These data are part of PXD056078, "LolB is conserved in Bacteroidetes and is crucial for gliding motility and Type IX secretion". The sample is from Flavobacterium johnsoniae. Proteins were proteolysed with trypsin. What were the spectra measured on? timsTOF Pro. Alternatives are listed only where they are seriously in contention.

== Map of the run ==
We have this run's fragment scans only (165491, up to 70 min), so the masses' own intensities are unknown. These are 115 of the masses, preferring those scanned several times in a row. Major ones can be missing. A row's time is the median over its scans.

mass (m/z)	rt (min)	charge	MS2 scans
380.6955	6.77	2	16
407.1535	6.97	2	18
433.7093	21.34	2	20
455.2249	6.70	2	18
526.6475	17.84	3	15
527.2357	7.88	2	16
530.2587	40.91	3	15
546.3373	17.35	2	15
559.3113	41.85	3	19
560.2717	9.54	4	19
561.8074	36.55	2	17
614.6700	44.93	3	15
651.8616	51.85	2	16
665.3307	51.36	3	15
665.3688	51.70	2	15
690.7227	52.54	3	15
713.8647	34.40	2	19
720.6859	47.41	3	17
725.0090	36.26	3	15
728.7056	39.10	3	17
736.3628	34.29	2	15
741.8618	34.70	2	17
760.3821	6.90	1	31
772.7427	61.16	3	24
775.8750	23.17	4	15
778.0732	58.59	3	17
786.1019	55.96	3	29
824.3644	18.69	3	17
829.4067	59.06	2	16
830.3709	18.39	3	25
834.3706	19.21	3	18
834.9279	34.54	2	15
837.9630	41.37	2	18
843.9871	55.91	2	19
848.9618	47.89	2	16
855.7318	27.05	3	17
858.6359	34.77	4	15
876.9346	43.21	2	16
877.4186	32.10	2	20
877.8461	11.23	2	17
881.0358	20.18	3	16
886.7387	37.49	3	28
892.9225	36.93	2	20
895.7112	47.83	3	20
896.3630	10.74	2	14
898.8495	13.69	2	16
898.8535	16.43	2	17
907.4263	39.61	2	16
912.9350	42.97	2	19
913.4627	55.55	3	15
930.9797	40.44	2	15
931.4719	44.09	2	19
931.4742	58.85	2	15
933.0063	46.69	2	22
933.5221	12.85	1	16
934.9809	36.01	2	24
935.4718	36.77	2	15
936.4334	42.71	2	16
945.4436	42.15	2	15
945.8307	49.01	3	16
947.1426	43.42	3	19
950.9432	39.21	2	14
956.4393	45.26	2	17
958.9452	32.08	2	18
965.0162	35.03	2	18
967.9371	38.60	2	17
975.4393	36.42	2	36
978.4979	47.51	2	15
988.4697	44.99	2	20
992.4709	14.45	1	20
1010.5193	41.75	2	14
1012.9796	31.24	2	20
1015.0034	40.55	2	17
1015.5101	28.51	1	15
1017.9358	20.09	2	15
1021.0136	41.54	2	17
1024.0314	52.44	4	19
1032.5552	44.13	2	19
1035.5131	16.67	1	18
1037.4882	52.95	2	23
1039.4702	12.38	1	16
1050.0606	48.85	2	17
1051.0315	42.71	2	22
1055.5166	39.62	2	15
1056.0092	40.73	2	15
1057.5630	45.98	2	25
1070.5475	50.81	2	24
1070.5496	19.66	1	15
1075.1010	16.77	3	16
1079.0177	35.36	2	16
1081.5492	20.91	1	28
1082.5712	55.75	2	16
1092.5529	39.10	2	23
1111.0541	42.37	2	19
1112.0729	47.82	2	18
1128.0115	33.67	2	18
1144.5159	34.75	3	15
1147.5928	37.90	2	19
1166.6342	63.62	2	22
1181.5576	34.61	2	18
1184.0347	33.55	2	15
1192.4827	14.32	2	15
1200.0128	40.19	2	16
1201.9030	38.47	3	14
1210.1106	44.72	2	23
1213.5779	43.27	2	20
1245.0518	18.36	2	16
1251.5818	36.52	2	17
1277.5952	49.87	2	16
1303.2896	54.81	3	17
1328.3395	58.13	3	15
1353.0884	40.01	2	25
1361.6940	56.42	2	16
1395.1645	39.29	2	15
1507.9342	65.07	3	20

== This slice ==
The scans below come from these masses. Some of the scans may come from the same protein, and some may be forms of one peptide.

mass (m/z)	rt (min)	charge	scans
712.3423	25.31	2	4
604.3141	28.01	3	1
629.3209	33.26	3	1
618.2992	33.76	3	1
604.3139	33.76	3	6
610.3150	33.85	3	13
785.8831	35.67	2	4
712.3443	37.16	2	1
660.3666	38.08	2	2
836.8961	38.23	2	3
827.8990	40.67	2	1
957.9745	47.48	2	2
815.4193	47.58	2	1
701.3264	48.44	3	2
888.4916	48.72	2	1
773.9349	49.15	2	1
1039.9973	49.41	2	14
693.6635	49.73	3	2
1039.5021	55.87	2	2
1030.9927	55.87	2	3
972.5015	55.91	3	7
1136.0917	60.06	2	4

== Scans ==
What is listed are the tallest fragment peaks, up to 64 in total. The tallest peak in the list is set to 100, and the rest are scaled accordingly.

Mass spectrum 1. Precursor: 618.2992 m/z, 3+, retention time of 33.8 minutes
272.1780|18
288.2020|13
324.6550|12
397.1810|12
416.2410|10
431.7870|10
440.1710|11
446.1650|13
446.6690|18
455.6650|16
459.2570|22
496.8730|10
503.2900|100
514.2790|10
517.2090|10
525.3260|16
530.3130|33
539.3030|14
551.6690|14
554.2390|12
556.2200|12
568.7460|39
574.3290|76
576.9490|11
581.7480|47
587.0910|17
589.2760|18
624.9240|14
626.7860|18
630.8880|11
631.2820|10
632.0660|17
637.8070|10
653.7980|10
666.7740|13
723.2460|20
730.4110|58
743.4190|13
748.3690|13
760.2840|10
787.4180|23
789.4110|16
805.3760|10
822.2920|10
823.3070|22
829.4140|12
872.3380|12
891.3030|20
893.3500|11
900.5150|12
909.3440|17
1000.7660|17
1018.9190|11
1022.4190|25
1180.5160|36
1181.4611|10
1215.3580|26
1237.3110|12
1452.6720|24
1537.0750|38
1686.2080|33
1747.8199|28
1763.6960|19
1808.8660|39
Ions assigned:
y_2	288.2020
y_5	503.2900
y_6	574.3290
y_8	730.4110
y_9++	416.2410
b_6	723.2460
b_8	909.3440
b_9	1022.4190
b_11	1180.5160
b_8-H2O++	446.1650
b_8-NH3++	446.6690
b_11-H2O++	581.7480
b_12-H2O++	631.2820
Proposed peptide: HNFGENVSLTGVAGGTIR with an aluminium ion in place of three protons (+23.958 Da); the site is not settled (possible)

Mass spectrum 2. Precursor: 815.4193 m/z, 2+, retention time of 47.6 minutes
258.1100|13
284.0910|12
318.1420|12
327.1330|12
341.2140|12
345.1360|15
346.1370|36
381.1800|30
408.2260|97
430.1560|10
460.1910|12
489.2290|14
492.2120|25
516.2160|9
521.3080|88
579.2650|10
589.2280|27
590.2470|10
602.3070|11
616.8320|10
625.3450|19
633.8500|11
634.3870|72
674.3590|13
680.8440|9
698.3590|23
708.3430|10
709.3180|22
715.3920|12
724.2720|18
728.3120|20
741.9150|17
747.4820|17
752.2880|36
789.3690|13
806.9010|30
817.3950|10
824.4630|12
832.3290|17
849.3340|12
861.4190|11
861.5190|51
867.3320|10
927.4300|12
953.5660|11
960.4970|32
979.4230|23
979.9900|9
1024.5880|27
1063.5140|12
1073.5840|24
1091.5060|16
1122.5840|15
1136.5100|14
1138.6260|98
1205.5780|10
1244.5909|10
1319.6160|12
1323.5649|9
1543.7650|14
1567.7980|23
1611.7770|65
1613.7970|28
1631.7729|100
Ions assigned:
y_3	408.2260
y_4	521.3080
y_5	634.3870
y_6	747.4820
y_7	861.5190
y_8	1024.5880
y_9	1138.6260
y_10++	633.8500
y_11++	698.3590
b_4	492.2120
b_3-H2O	346.1370
b_5-NH3	589.2280
b_6-NH3	752.2880
b_8-NH3	979.4230
b_9-H2O	1091.5060
b_10-NH3	1205.5780
b_11-NH3	1319.6160
parent-NH3++	806.9010
int(EQ)	258.1100
Proposed peptide: FSEQNYNLLLNFK (confident)

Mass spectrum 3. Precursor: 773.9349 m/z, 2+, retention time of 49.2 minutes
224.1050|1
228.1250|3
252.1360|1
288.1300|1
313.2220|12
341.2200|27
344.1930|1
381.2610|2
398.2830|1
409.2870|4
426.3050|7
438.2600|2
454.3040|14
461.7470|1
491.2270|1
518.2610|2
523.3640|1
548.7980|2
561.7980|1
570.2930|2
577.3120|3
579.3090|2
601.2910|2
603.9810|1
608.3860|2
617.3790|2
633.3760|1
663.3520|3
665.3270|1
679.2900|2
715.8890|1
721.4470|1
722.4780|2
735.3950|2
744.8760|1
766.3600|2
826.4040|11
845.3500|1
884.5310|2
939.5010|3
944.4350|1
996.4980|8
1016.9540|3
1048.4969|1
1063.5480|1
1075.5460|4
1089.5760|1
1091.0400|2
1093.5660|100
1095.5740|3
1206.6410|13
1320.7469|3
Ions assigned:
y_6	663.3520
y_7	826.4040
y_8	939.5010
y_9	996.4980
y_10	1093.5660
y_11	1206.6410
b_4	341.2200
b_5	454.3040
b_7	608.3860
b_8	721.4470
b_9	884.5310
y_10-H2O	1075.5460
a_4	313.2220
int(PGIYS)	518.2610
Proposed peptide: GGLIIPGIYSLSNSR (probable)

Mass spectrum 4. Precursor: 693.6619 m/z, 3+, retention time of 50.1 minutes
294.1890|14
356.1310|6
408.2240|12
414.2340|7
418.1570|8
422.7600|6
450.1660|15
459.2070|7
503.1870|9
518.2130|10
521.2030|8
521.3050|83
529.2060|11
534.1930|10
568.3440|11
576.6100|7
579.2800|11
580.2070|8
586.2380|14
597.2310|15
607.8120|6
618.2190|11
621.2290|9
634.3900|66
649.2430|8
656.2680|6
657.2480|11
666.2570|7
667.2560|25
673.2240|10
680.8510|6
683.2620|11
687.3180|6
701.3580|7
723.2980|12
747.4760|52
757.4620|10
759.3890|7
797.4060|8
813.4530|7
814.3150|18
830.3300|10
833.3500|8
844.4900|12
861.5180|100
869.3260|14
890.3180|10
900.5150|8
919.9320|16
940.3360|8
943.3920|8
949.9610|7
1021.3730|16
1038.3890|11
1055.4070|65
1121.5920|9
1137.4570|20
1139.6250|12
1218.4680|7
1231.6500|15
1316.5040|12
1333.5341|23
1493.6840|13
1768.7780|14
Against scan 2, this peptide measures about 449.14 Da heavier. The peaks in common include scan 2's y_3, y_4, y_5, y_6 and y_7.
Ions assigned:
y_3	408.2240
y_4	521.3050
y_5	634.3900
y_6	747.4760
y_7	861.5180
b_4	450.1660
b_5	597.2310
b_9	1055.4070
b_10	1218.4680
y_7-NH3	844.4900
y_9-NH3	1121.5920
b_5-NH3	580.2070
b_6-H2O	666.2570
b_9-NH3	1038.3890
b_15-NH3	1768.7780
Proposed peptide: YN(deam)GNFSEQNYNLLLNFK (probable)

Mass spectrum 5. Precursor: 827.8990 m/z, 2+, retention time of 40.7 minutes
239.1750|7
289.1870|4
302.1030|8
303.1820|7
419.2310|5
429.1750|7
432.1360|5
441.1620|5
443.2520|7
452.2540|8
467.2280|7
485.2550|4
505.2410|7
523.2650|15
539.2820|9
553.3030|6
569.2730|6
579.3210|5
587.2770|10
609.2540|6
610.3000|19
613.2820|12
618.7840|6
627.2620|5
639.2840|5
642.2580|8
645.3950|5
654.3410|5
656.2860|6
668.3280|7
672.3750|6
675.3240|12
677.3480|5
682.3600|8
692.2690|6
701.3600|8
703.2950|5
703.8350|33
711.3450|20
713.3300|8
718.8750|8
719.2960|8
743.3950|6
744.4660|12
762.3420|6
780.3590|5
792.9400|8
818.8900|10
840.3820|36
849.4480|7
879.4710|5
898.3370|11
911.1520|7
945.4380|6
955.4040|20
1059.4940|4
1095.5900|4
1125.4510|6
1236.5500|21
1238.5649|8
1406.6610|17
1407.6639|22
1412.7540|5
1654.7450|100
Ions assigned:
y_2	303.1820
y_4	523.2650
y_5	610.3000
y_6	711.3450
y_7	840.3820
y_8	955.4040
y_11	1236.5500
y_11++	618.7840
y_12++	675.3240
y_13	1406.6610
y_13++	703.8350
b_4	419.2310
b_6	587.2770
b_6-H2O	569.2730
b_7-H2O	682.3600
parent-H2O++	818.8900
y_13 isotope	1407.6639
Proposed peptide: TFGIN(-nh3)ALDETSGYQR (possible)

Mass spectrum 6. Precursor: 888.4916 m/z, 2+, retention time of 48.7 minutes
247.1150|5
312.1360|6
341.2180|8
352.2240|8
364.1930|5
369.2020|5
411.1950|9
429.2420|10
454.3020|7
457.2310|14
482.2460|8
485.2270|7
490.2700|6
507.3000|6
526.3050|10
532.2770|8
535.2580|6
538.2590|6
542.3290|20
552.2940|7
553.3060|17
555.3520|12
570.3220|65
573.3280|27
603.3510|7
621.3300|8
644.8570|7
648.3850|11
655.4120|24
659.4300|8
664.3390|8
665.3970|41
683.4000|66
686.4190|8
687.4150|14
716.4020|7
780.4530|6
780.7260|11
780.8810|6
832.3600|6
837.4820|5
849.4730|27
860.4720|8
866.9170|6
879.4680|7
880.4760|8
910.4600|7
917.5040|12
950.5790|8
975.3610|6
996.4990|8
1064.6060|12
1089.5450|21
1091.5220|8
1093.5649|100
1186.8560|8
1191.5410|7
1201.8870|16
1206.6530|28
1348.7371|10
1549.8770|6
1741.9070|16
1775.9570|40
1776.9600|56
Relative to scan 3, the neutral mass is about 229.11 Da heavier. The peaks in common include scan 3's y_9, y_10 and y_11. Shifted by that mass: scan 3's b_4 to 570.3220 (b_6 here), b_7 to 837.4820 (b_9 here), b_8 to 950.5790 (b_10 here).
Ions assigned:
y_9	996.4990
y_10	1093.5649
y_11	1206.6530
b_6	570.3220
b_7	683.4000
b_8	780.4530
b_9	837.4820
b_10	950.5790
b_6-NH3	553.3060
b_7-H2O	665.3970
a_6	542.3290
a_7	655.4120
parent-H2O++	879.4680
parent	1775.9570
int(GGLI)	341.2180
parent isotope	1776.9600
Proposed peptide: TQGGLIIPGIYSLSNSR (likely)

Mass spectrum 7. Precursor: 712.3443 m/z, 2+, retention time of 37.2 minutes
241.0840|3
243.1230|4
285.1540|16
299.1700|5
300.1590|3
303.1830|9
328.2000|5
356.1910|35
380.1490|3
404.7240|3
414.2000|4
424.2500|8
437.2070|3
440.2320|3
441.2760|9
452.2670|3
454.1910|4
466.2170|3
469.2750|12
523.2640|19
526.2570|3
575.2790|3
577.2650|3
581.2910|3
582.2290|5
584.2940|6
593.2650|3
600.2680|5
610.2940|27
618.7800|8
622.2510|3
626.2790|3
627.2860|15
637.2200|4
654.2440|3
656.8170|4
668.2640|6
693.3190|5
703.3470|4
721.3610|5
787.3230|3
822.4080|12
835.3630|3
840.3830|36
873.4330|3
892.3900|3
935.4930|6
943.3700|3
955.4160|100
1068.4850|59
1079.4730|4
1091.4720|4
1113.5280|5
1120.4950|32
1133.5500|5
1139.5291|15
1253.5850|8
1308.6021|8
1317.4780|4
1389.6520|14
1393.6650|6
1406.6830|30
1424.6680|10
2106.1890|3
Ions assigned:
y_2	303.1830
y_4	523.2640
y_5	610.2940
y_7	840.3830
y_8	955.4160
y_9	1068.4850
y_10	1139.5291
y_11	1253.5850
y_11++	627.2860
b_3	285.1540
b_4	356.1910
b_5	469.2750
b_6	584.2940
y_5-NH3	593.2650
y_6-H2O	693.3190
y_11-NH3++	618.7800
parent-H2O++	703.3470
int(INA)	299.1700
int(NALD)	414.2000
Proposed peptide: GINALDETSGYQR (confident)

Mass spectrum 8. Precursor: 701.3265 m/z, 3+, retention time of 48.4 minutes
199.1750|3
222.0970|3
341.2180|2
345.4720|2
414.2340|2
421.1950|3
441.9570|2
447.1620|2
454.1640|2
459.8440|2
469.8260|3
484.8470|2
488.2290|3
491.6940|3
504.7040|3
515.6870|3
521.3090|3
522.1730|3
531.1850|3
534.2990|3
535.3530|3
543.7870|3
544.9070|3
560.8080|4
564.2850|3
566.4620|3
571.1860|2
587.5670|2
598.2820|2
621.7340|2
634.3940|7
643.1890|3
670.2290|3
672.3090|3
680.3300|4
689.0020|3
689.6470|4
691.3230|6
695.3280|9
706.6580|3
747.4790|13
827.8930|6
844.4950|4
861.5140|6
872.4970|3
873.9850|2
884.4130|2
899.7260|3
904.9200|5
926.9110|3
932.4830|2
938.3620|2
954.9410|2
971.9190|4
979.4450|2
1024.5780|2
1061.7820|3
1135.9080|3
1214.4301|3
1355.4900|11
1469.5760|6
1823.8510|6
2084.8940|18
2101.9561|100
Ions assigned:
y_4	521.3090
y_5	634.3940
y_6	747.4790
y_7	861.5140
y_8	1024.5780
y_14++	884.4130
b_11	1355.4900
y_7-NH3	844.4950
parent-H2O+++	695.3280
parent	2101.9561
Proposed peptide: YNGNFSEQNYNLLLNFK with an aluminium ion in place of three protons (+23.958 Da); the site is not settled (possible)

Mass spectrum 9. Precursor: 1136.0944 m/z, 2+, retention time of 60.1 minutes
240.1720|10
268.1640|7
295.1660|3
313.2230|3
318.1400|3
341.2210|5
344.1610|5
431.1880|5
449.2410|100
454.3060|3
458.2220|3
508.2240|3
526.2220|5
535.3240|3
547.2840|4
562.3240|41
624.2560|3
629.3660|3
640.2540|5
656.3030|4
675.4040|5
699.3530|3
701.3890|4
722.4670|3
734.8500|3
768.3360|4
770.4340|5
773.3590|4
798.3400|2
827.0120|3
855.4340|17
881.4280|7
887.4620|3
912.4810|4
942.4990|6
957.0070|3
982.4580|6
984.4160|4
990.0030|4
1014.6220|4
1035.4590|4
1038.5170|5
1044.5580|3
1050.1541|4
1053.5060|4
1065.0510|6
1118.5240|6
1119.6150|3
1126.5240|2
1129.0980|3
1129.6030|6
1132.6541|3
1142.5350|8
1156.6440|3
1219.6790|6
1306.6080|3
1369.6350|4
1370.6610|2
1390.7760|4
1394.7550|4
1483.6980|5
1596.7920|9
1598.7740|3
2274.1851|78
Ions assigned:
y_2	295.1660
y_4	449.2410
y_5	562.3240
y_6	675.4040
y_14	1390.7760
b_4	526.2220
b_6	768.3360
b_7	881.4280
b_8	982.4580
b_9	1053.5060
b_12	1369.6350
b_14	1483.6980
b_15	1596.7920
b_4-H2O	508.2240
int(IPG)	268.1640
int(GGLI)	341.2210
Proposed peptide: NTYFNQITASTQGGLIIPGIY (confident)

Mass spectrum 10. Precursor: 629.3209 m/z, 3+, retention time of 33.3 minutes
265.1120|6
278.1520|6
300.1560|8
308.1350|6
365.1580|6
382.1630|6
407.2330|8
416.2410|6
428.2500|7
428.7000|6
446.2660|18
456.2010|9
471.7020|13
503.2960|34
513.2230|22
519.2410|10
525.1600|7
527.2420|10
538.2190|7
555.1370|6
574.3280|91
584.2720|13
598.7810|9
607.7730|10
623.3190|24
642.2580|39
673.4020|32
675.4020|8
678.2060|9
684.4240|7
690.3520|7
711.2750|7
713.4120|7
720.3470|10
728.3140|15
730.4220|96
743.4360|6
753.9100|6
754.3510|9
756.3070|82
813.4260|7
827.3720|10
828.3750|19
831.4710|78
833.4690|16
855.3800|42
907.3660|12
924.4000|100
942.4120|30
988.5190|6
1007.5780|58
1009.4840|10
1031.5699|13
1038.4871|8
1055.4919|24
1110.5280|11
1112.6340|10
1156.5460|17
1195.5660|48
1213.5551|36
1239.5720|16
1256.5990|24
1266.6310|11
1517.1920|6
Ions assigned:
y_4	446.2660
y_5	503.2960
y_6	574.3280
y_7	673.4020
y_8	730.4220
y_9	831.4710
y_9++	416.2410
y_11	1031.5699
b_3	456.2010
b_4	513.2230
b_5	642.2580
b_6	756.3070
b_7	855.3800
b_8	942.4120
b_8++	471.7020
b_9	1055.4919
b_10	1156.5460
b_11	1213.5551
y_9-H2O++	407.2330
y_12-H2O	1112.6340
b_8-H2O	924.4000
b_9-H2O++	519.2410
b_11-H2O	1195.5660
b_11-NH3++	598.7810
a_6	728.3140
parent-H2O+++	623.3190
Proposed peptide: H(cam)NFGENVSLTGVAGGTIR (likely); (cam)-HNFGENVSLTGVAGGTIR (unlikely)
Same sequence; the site is what is uncertain.

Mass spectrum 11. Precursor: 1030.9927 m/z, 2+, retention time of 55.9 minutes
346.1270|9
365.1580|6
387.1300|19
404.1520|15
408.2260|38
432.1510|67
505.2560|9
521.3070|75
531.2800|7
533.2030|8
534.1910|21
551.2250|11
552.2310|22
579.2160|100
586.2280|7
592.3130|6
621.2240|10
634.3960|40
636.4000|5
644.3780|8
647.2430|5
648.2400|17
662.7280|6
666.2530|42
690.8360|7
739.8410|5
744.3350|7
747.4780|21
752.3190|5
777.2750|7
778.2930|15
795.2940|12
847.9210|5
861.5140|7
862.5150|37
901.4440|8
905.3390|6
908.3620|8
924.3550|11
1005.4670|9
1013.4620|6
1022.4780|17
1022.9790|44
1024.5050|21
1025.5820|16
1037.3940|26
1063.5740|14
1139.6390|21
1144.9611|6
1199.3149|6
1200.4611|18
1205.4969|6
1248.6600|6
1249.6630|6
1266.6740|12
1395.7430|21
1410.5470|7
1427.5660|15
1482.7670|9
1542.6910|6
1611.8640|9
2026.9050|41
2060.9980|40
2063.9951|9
Ions assigned:
y_3	408.2260
y_4	521.3070
y_5	634.3960
y_6	747.4780
y_7	861.5140
y_10	1266.6740
y_11	1395.7430
y_12	1482.7670
b_4	432.1510
b_5	579.2160
b_6	666.2530
b_7	795.2940
b_9	1037.3940
b_10	1200.4611
b_12	1427.5660
y_10-NH3	1249.6630
b_6-H2O	648.2400
b_7-H2O	777.2750
b_8-H2O	905.3390
b_12-NH3	1410.5470
a_5	551.2250
parent-NH3++	1022.4780
Proposed peptide: YN(-nh3)GNFSEQNYNLLLNFK (unlikely); YNGN(-nh3)FSEQNYNLLLNFK (unlikely)
Same sequence; the site is what is uncertain.

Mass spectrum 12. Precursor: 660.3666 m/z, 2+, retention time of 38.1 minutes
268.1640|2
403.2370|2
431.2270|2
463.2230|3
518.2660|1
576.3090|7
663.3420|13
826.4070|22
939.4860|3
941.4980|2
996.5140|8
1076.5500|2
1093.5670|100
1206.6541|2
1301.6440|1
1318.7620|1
Relative to scan 3, the neutral mass is about 227.14 Da lighter. Shared peaks include scan 3's y_6, y_7, y_8, y_9, y_10 and y_11.
Ions assigned:
y_4	463.2230
y_5	576.3090
y_6	663.3420
y_7	826.4070
y_8	939.4860
y_9	996.5140
y_10	1093.5670
y_11	1206.6541
y_10-NH3	1076.5500
int(IPG)	268.1640
int(PGIY)	431.2270
Proposed peptide: IIPGIYSLSNSR (confident)

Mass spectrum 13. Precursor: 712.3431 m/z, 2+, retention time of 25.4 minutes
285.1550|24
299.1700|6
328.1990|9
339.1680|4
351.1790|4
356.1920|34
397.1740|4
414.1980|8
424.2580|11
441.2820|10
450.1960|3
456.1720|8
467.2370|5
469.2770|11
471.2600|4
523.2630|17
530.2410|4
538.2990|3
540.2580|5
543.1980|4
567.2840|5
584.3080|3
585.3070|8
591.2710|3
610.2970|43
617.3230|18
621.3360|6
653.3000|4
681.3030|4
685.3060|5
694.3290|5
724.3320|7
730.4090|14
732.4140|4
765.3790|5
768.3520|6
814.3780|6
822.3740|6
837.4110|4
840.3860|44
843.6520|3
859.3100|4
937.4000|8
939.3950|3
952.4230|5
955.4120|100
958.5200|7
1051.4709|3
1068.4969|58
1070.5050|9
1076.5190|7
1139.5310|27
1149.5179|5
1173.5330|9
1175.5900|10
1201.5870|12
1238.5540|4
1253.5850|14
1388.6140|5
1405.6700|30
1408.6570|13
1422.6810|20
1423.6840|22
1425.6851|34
Same precursor as scan 7, but 12 min earlier. Shared peaks include scan 7's b_6, y_4, y_5, y_7, y_8, y_9, y_10 and y_11.
Ions assigned:
y_4	523.2630
y_5	610.2970
y_7	840.3860
y_8	955.4120
y_9	1068.4969
y_10	1139.5310
y_11	1253.5850
b_3	285.1550
b_4	356.1920
b_5	469.2770
b_6	584.3080
y_6-NH3	694.3290
y_7-H2O	822.3740
y_8-H2O	937.4000
y_9-NH3	1051.4709
b_4-NH3	339.1680
b_6-NH3	567.2840
a_4	328.1990
a_5	441.2820
parent	1423.6840
int(INA)	299.1700
int(NALD)	414.1980
Proposed peptide: GINALDETSGYQR (confident)

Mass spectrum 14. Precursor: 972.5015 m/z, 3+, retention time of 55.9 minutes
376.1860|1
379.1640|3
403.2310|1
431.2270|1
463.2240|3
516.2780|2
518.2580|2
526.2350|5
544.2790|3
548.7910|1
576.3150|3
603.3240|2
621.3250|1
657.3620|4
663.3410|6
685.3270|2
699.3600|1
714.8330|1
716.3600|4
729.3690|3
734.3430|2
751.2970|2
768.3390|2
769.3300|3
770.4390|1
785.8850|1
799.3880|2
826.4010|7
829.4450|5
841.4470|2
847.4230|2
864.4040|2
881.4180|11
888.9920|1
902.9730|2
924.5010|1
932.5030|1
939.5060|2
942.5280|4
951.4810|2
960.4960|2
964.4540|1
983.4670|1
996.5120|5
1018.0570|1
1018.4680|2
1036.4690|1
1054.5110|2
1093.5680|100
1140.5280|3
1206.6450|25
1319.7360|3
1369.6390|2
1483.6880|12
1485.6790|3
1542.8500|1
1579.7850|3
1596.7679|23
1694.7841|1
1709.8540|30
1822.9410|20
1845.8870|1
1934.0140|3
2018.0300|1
Relative to scan 9, this peptide measures about 644.31 Da heavier. The peaks in common include scan 9's b_4, b_6, b_7, b_12, b_14 and b_15. Moved by the same mass: that scan's y_4 to 1093.5680 (y_10 here), y_5 to 1206.6450 (y_11 here), y_6 to 1319.7360 (y_12 here).
Ions assigned:
y_4	463.2240
y_5	576.3150
y_6	663.3410
y_7	826.4010
y_8	939.5060
y_9	996.5120
y_10	1093.5680
y_11	1206.6450
y_12	1319.7360
y_19	1934.0140
y_20++	1018.0570
b_3	379.1640
b_4	526.2350
b_6	768.3390
b_7	881.4180
b_10	1140.5280
b_12	1369.6390
b_14	1483.6880
b_15	1596.7679
b_16	1709.8540
b_17	1822.9410
y_16-NH3++	829.4450
y_20-NH3	2018.0300
b_6-NH3	751.2970
b_7-NH3	864.4040
b_8-H2O	964.4540
b_9-NH3	1036.4690
int(PGIY)	431.2270
Proposed peptide: NTYFNQITASTQGGLIIPGIYSLSNSR (confident)

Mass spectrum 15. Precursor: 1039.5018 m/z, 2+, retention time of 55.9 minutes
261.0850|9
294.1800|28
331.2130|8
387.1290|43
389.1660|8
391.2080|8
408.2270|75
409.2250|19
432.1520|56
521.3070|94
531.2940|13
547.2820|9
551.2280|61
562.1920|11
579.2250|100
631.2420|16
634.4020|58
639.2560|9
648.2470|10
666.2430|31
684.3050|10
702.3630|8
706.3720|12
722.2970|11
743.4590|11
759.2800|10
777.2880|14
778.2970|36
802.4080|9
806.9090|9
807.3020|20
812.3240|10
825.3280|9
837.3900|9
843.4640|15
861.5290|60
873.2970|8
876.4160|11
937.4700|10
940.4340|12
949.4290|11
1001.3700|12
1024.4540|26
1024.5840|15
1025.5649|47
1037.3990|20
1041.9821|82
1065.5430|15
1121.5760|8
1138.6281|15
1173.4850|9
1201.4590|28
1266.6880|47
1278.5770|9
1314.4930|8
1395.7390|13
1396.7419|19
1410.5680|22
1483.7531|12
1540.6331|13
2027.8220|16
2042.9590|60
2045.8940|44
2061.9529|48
Compared with scan 4, this peptide measures about 0.97 Da lighter. Recurring here: scan 4's y_3, y_4, y_5 and y_7.
Ions assigned:
y_2	294.1800
y_3	408.2270
y_4	521.3070
y_5	634.4020
y_7	861.5290
y_8	1024.5840
y_9	1138.6281
y_10	1266.6880
y_11	1395.7390
b_7	812.3240
y_13-NH3++	806.9090
b_2-NH3	261.0850
b_4-NH3	432.1520
b_5-NH3	579.2250
b_6-NH3	666.2430
b_9-NH3	1037.3990
b_11-NH3	1314.4930
y_11 isotope	1396.7419
Proposed peptide: YNGNFSEQNYNLLLNFK (confident)

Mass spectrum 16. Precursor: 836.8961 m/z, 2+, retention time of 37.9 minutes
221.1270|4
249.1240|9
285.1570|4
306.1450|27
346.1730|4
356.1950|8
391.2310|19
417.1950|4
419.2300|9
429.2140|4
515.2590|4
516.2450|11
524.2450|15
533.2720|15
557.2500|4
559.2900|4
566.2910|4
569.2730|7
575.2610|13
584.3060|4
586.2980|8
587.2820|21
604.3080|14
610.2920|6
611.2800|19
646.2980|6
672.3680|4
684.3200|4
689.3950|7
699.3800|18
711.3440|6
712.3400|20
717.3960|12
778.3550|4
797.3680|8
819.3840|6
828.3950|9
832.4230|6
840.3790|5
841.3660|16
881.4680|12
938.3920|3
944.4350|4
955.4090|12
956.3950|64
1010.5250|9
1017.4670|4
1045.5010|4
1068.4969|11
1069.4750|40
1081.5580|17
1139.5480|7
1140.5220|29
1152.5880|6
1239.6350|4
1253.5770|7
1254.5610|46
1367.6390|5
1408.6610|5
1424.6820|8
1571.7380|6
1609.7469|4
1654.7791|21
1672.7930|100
Ions assigned:
y_4	524.2450
y_5	611.2800
y_7	841.3660
y_8	956.3950
y_9	1069.4750
y_10	1140.5220
y_11	1254.5610
y_12	1367.6390
y_12++	684.3200
y_13	1424.6820
y_14	1571.7380
b_2	249.1240
b_3	306.1450
b_4	419.2300
b_5	533.2720
b_6	604.3080
b_7	717.3960
b_8	832.4230
y_8-H2O	938.3920
b_5-H2O	515.2590
b_5-NH3	516.2450
b_6-H2O	586.2980
b_6-NH3	587.2820
b_7-H2O	699.3800
b_9-NH3	944.4350
b_10-NH3	1045.5010
a_2	221.1270
a_7	689.3950
parent-NH3++	828.3950
parent	1672.7930
int(GIN)	285.1570
int(GINA)	356.1950
Proposed peptide: TFGINALDETSGYQ(deam)R (probable)

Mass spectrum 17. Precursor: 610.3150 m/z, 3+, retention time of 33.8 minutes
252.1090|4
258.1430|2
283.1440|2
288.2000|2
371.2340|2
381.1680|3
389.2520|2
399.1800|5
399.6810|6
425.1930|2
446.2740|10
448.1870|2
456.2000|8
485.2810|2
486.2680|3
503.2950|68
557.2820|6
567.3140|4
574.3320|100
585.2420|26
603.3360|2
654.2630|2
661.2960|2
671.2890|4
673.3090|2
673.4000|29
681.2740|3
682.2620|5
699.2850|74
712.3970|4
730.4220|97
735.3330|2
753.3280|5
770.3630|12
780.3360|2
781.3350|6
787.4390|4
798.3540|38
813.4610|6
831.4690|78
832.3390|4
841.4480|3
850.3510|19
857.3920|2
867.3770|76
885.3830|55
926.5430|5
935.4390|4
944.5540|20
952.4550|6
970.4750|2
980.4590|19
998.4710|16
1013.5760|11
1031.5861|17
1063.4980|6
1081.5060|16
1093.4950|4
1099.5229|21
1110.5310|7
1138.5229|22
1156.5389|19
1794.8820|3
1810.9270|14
Ions assigned:
y_2	288.2000
y_3	389.2520
y_4	446.2740
y_5	503.2950
y_6	574.3320
y_7	673.4000
y_8	730.4220
y_9	831.4690
y_10	944.5540
y_11	1031.5861
b_2	252.1090
b_3	399.1800
b_4	456.2000
b_5	585.2420
b_6	699.2850
b_7	798.3540
b_7++	399.6810
b_8	885.3830
b_9	998.4710
b_10	1099.5229
b_11	1156.5389
y_5-H2O	485.2810
y_5-NH3	486.2680
y_9-H2O	813.4610
y_10-H2O	926.5430
y_11-H2O	1013.5760
b_3-H2O	381.1680
b_6-H2O	681.2740
b_6-NH3	682.2620
b_7-H2O	780.3360
b_7-NH3	781.3350
b_8-H2O	867.3770
b_9-H2O	980.4590
b_10-H2O	1081.5060
b_11-H2O	1138.5229
a_6	671.2890
a_7	770.3630
a_8	857.3920
a_9	970.4750
int(TGV)	258.1430
int(NFGE)	448.1870
Proposed peptide: HNFGENVSLTGVAGGTIR (confident)

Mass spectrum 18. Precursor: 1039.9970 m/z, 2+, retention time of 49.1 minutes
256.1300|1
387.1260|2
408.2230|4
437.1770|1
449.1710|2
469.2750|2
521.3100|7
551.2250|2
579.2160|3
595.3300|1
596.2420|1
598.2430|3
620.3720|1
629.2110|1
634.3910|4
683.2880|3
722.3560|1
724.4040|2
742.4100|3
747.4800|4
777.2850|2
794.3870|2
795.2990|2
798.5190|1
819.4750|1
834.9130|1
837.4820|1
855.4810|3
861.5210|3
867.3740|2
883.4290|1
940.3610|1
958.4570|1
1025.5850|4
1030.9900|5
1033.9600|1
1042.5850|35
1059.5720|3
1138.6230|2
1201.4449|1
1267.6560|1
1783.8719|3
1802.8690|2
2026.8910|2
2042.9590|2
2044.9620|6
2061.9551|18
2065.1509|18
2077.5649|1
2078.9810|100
The same neutral mass as scan 4, in a different charge state. A modification may sit on another residue here, which would move the fragments between the two sites. Shared peaks include scan 4's y_3, y_4, y_5, y_6 and y_7.
Ions assigned:
y_3	408.2230
y_4	521.3100
y_5	634.3910
y_6	747.4800
y_7	861.5210
y_9	1138.6230
y_10	1267.6560
y_16++	958.4570
b_4	449.1710
b_5	596.2420
b_6	683.2880
y_15-H2O	1783.8719
b_5-NH3	579.2160
b_7-NH3	795.2990
b_10-NH3	1201.4449
parent-H2O++	1030.9900
parent	2078.9810
Proposed peptide: YNGNFSEQ(deam)NYNLLLNFK (probable); YNGNFSEQN(deam)YNLLLNFK (unlikely)
Same sequence; the site is what is uncertain.

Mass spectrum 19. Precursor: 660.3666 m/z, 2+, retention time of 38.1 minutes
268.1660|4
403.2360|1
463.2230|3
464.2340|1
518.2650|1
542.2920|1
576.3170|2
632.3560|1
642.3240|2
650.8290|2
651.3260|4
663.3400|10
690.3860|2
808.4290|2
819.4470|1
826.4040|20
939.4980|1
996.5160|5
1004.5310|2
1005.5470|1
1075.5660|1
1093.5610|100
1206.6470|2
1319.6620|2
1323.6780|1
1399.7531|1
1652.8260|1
Same precursor as scan 12 and at about the same time. Shared peaks include that scan's y_4, y_5, y_6, y_7, y_8, y_9, y_10 and y_11.
Ions assigned:
y_4	463.2230
y_5	576.3170
y_6	663.3400
y_7	826.4040
y_8	939.4980
y_9	996.5160
y_10	1093.5610
y_11	1206.6470
y_10-H2O	1075.5660
int(IPG)	268.1660
Proposed peptide: IIPGIYSLSNSR (confident)

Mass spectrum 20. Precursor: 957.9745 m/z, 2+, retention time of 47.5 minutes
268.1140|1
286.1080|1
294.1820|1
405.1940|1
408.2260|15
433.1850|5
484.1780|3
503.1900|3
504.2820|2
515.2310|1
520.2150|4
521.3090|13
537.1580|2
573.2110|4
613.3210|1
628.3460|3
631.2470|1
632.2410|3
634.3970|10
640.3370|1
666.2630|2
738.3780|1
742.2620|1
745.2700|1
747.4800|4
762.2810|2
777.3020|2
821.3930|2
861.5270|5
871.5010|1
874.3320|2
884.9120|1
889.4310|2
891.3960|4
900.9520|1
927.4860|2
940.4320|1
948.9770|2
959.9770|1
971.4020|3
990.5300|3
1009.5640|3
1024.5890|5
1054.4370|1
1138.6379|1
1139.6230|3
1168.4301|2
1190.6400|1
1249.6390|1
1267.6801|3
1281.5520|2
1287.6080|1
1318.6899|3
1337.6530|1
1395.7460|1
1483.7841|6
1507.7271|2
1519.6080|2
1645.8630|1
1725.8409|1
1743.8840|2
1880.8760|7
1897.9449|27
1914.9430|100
Against scan 15, the neutral mass is about 163.05 Da lighter. Recurring here: that scan's y_2, y_3, y_4, y_5, y_7, y_8, y_9 and y_11.
Ions assigned:
y_2	294.1820
y_3	408.2260
y_4	521.3090
y_5	634.3970
y_6	747.4800
y_7	861.5270
y_8	1024.5890
y_9	1138.6379
y_11	1395.7460
y_14	1743.8840
y_15++	900.9520
b_4	433.1850
b_5	520.2150
b_9	1054.4370
b_11	1281.5520
b_13	1507.7271
y_4-NH3	504.2820
y_14-H2O	1725.8409
b_5-NH3	503.1900
b_6-H2O	631.2470
b_6-NH3	632.2410
b_8-NH3	874.3320
parent-H2O++	948.9770
parent	1914.9430
Proposed peptide: NGNFSEQNYNLLLNFK (confident)

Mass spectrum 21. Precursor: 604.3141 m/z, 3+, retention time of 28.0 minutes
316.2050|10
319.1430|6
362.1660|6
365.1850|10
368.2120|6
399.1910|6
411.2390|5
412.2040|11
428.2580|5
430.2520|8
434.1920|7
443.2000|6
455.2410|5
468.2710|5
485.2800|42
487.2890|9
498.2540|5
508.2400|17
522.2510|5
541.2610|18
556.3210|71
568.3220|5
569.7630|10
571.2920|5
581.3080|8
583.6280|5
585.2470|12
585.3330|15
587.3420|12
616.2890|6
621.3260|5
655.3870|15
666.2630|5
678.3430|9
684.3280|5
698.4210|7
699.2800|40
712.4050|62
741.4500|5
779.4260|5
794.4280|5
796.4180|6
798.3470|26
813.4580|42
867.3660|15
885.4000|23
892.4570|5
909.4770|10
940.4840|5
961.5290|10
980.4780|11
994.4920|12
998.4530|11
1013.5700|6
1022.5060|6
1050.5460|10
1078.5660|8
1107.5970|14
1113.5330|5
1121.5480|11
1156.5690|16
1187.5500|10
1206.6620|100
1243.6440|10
Relative to scan 17, this peptide measures about 18.00 Da lighter. The peaks in common include scan 17's b_5, b_6, b_7, b_8 and b_9. Shifted by that mass: scan 17's y_5 to 485.2800, y_6 to 556.3210, y_7 to 655.3870, y_8 to 712.4050, y_9 to 813.4580.
Ions assigned:
y_4	428.2580
y_5	485.2800
y_6	556.3210
y_7	655.3870
y_8	712.4050
y_9	813.4580
y_11	1013.5700
b_5	585.2470
b_6	699.2800
b_7	798.3470
b_8	885.4000
b_8++	443.2000
b_9	998.4530
y_4-NH3	411.2390
y_9-NH3	796.4180
b_8-H2O	867.3660
b_8-H2O++	434.1920
b_9-H2O	980.4780
b_10-H2O++	541.2610
b_11-H2O++	569.7630
Proposed peptide: HNFGENVSLTGVAGGT(-h2o)IR (probable)

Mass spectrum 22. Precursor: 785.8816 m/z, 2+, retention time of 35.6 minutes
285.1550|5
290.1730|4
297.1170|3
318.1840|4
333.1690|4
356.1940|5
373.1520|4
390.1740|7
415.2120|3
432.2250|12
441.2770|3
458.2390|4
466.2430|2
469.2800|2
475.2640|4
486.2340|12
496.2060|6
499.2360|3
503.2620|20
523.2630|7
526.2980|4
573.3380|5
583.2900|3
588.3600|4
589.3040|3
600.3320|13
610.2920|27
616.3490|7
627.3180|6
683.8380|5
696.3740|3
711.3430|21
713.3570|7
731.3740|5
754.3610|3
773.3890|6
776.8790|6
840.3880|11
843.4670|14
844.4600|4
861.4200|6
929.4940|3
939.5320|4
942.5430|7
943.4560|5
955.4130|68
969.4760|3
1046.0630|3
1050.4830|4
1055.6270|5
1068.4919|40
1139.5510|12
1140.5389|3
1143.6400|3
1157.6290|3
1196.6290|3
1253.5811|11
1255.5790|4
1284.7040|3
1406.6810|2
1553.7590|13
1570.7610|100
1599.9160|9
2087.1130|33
Relative to scan 7, the neutral mass is about 147.07 Da heavier. Shared peaks include scan 7's y_4, y_5, y_7, y_8, y_9 and y_11. Moved by the same mass: scan 7's b_3 to 432.2250 (b_4 here), b_4 to 503.2620 (b_5 here), b_5 to 616.3490 (b_6 here), b_6 to 731.3740 (b_7 here).
Ions assigned:
y_3	466.2430
y_4	523.2630
y_5	610.2920
y_6	711.3430
y_7	840.3880
y_8	955.4130
y_9	1068.4919
y_11	1253.5811
y_12++	683.8380
b_3	318.1840
b_4	432.2250
b_5	503.2620
b_6	616.3490
b_7	731.3740
y_9-H2O	1050.4830
b_5-NH3	486.2340
b_7-H2O	713.3570
b_9-H2O	943.4560
a_5	475.2640
parent-H2O++	776.8790
parent	1570.7610
int(GIN)	285.1550
int(GINA)	356.1940
Proposed peptide: FGINALDETSGYQR (confident)

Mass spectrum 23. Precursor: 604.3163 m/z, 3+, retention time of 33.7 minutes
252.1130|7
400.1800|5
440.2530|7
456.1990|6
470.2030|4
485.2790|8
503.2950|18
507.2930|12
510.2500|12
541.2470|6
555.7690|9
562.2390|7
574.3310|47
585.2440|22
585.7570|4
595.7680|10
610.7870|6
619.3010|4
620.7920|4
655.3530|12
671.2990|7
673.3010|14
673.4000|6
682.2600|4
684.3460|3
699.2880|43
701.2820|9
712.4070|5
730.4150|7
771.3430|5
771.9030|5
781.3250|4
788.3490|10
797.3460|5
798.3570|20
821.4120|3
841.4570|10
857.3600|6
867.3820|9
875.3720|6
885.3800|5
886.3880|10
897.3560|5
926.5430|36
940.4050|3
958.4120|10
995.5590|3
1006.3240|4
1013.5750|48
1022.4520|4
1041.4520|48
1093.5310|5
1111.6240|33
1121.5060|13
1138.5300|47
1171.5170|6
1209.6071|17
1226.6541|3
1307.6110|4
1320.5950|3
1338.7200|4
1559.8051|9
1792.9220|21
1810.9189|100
The same precursor as scan 21, but 6 min later. A modification may sit on another residue here, which would move the fragments between the two sites. The peaks in common include that scan's b_5, b_6, b_7, b_8 and y_11.
Ions assigned:
y_5	503.2950
y_6	574.3310
y_7	673.4000
y_8	730.4150
y_10	926.5430
y_11	1013.5750
y_11++	507.2930
y_16	1559.8051
b_2	252.1130
b_4	456.1990
b_5	585.2440
b_6	699.2880
b_7	798.3570
b_8	885.3800
b_10++	541.2470
b_11	1138.5300
b_12++	619.3010
y_5-H2O	485.2790
y_8-H2O	712.4070
y_11-H2O	995.5590
y_14-NH3	1338.7200
y_16-NH3++	771.9030
b_6-NH3	682.2600
b_7-NH3	781.3250
b_8-H2O	867.3820
b_11-NH3	1121.5060
b_12-NH3++	610.7870
parent	1810.9189
int(GENV)	400.1800
Proposed peptide: HNFGENVSLT(-h2o)GVAGGTIR (probable)

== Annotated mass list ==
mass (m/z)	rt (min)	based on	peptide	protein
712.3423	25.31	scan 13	GINALDETSGYQR	SusC-like TonB-dependent receptor (A5FMY7)
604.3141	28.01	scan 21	HNFGENVSLTGVAGGT(-h2o)IR	SusC-like TonB-dependent receptor (A5FMY7)
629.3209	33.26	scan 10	H(cam)NFGENVSLTGVAGGTIR (uncertain)	SusC-like TonB-dependent receptor (A5FMY7), if the peptide is right
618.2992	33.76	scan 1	HNFGENVSLTGVAGGTIR, carrying an aluminium ion in place of three protons (+23.958 Da) at an undetermined site (only a guess)	SusC-like TonB-dependent receptor (A5FMY7), if the peptide is right
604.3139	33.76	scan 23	HNFGENVSLT(-h2o)GVAGGTIR	SusC-like TonB-dependent receptor (A5FMY7)
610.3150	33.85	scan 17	HNFGENVSLTGVAGGTIR	SusC-like TonB-dependent receptor (A5FMY7)
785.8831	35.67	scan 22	FGINALDETSGYQR	SusC-like TonB-dependent receptor (A5FMY7)
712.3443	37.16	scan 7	GINALDETSGYQR	SusC-like TonB-dependent receptor (A5FMY7)
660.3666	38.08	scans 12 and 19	IIPGIYSLSNSR	SusC-like TonB-dependent receptor (A5FMY7)
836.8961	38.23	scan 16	TFGINALDETSGYQ(deam)R	SusC-like TonB-dependent receptor (A5FMY7)
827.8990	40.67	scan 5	TFGIN(-nh3)ALDETSGYQR (only a guess)	SusC-like TonB-dependent receptor (A5FMY7), if the peptide is right
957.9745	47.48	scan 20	NGNFSEQNYNLLLNFK	SusC-like TonB-dependent receptor (A5FMY7)
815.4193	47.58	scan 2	FSEQNYNLLLNFK	SusC-like TonB-dependent receptor (A5FMY7)
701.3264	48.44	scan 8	YNGNFSEQNYNLLLNFK + an aluminium ion in place of three protons (+23.958 Da) (site open) (only a guess)	SusC-like TonB-dependent receptor (A5FMY7), if the peptide is right
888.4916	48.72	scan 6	TQGGLIIPGIYSLSNSR (uncertain)	SusC-like TonB-dependent receptor (A5FMY7), if the peptide is right
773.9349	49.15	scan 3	GGLIIPGIYSLSNSR	SusC-like TonB-dependent receptor (A5FMY7)
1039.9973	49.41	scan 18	YNGNFSEQ(deam)NYNLLLNFK (site uncertain)	SusC-like TonB-dependent receptor (A5FMY7)
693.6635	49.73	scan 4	YN(deam)GNFSEQNYNLLLNFK	SusC-like TonB-dependent receptor (A5FMY7)
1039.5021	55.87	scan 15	YNGNFSEQNYNLLLNFK	SusC-like TonB-dependent receptor (A5FMY7)
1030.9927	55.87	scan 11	YN(-nh3)GNFSEQNYNLLLNFK (only a guess)	SusC-like TonB-dependent receptor (A5FMY7), if the peptide is right
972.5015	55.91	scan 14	NTYFNQITASTQGGLIIPGIYSLSNSR	SusC-like TonB-dependent receptor (A5FMY7)
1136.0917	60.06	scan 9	NTYFNQITASTQGGLIIPGIY	SusC-like TonB-dependent receptor (A5FMY7)

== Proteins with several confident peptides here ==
- Scans 2, 3, 4, 7, 9, 12, 13, 14, 15, 16, 17, 18, 19, 20, 21, 22 and 23: 11 peptides of SusC-like TonB-dependent receptor (Fjoh_0403, A5FMY7). These scans cover residues 542-618 of its 1083 residues. Scans 1, 5, 6, 8, 10 and 11 may belong here too.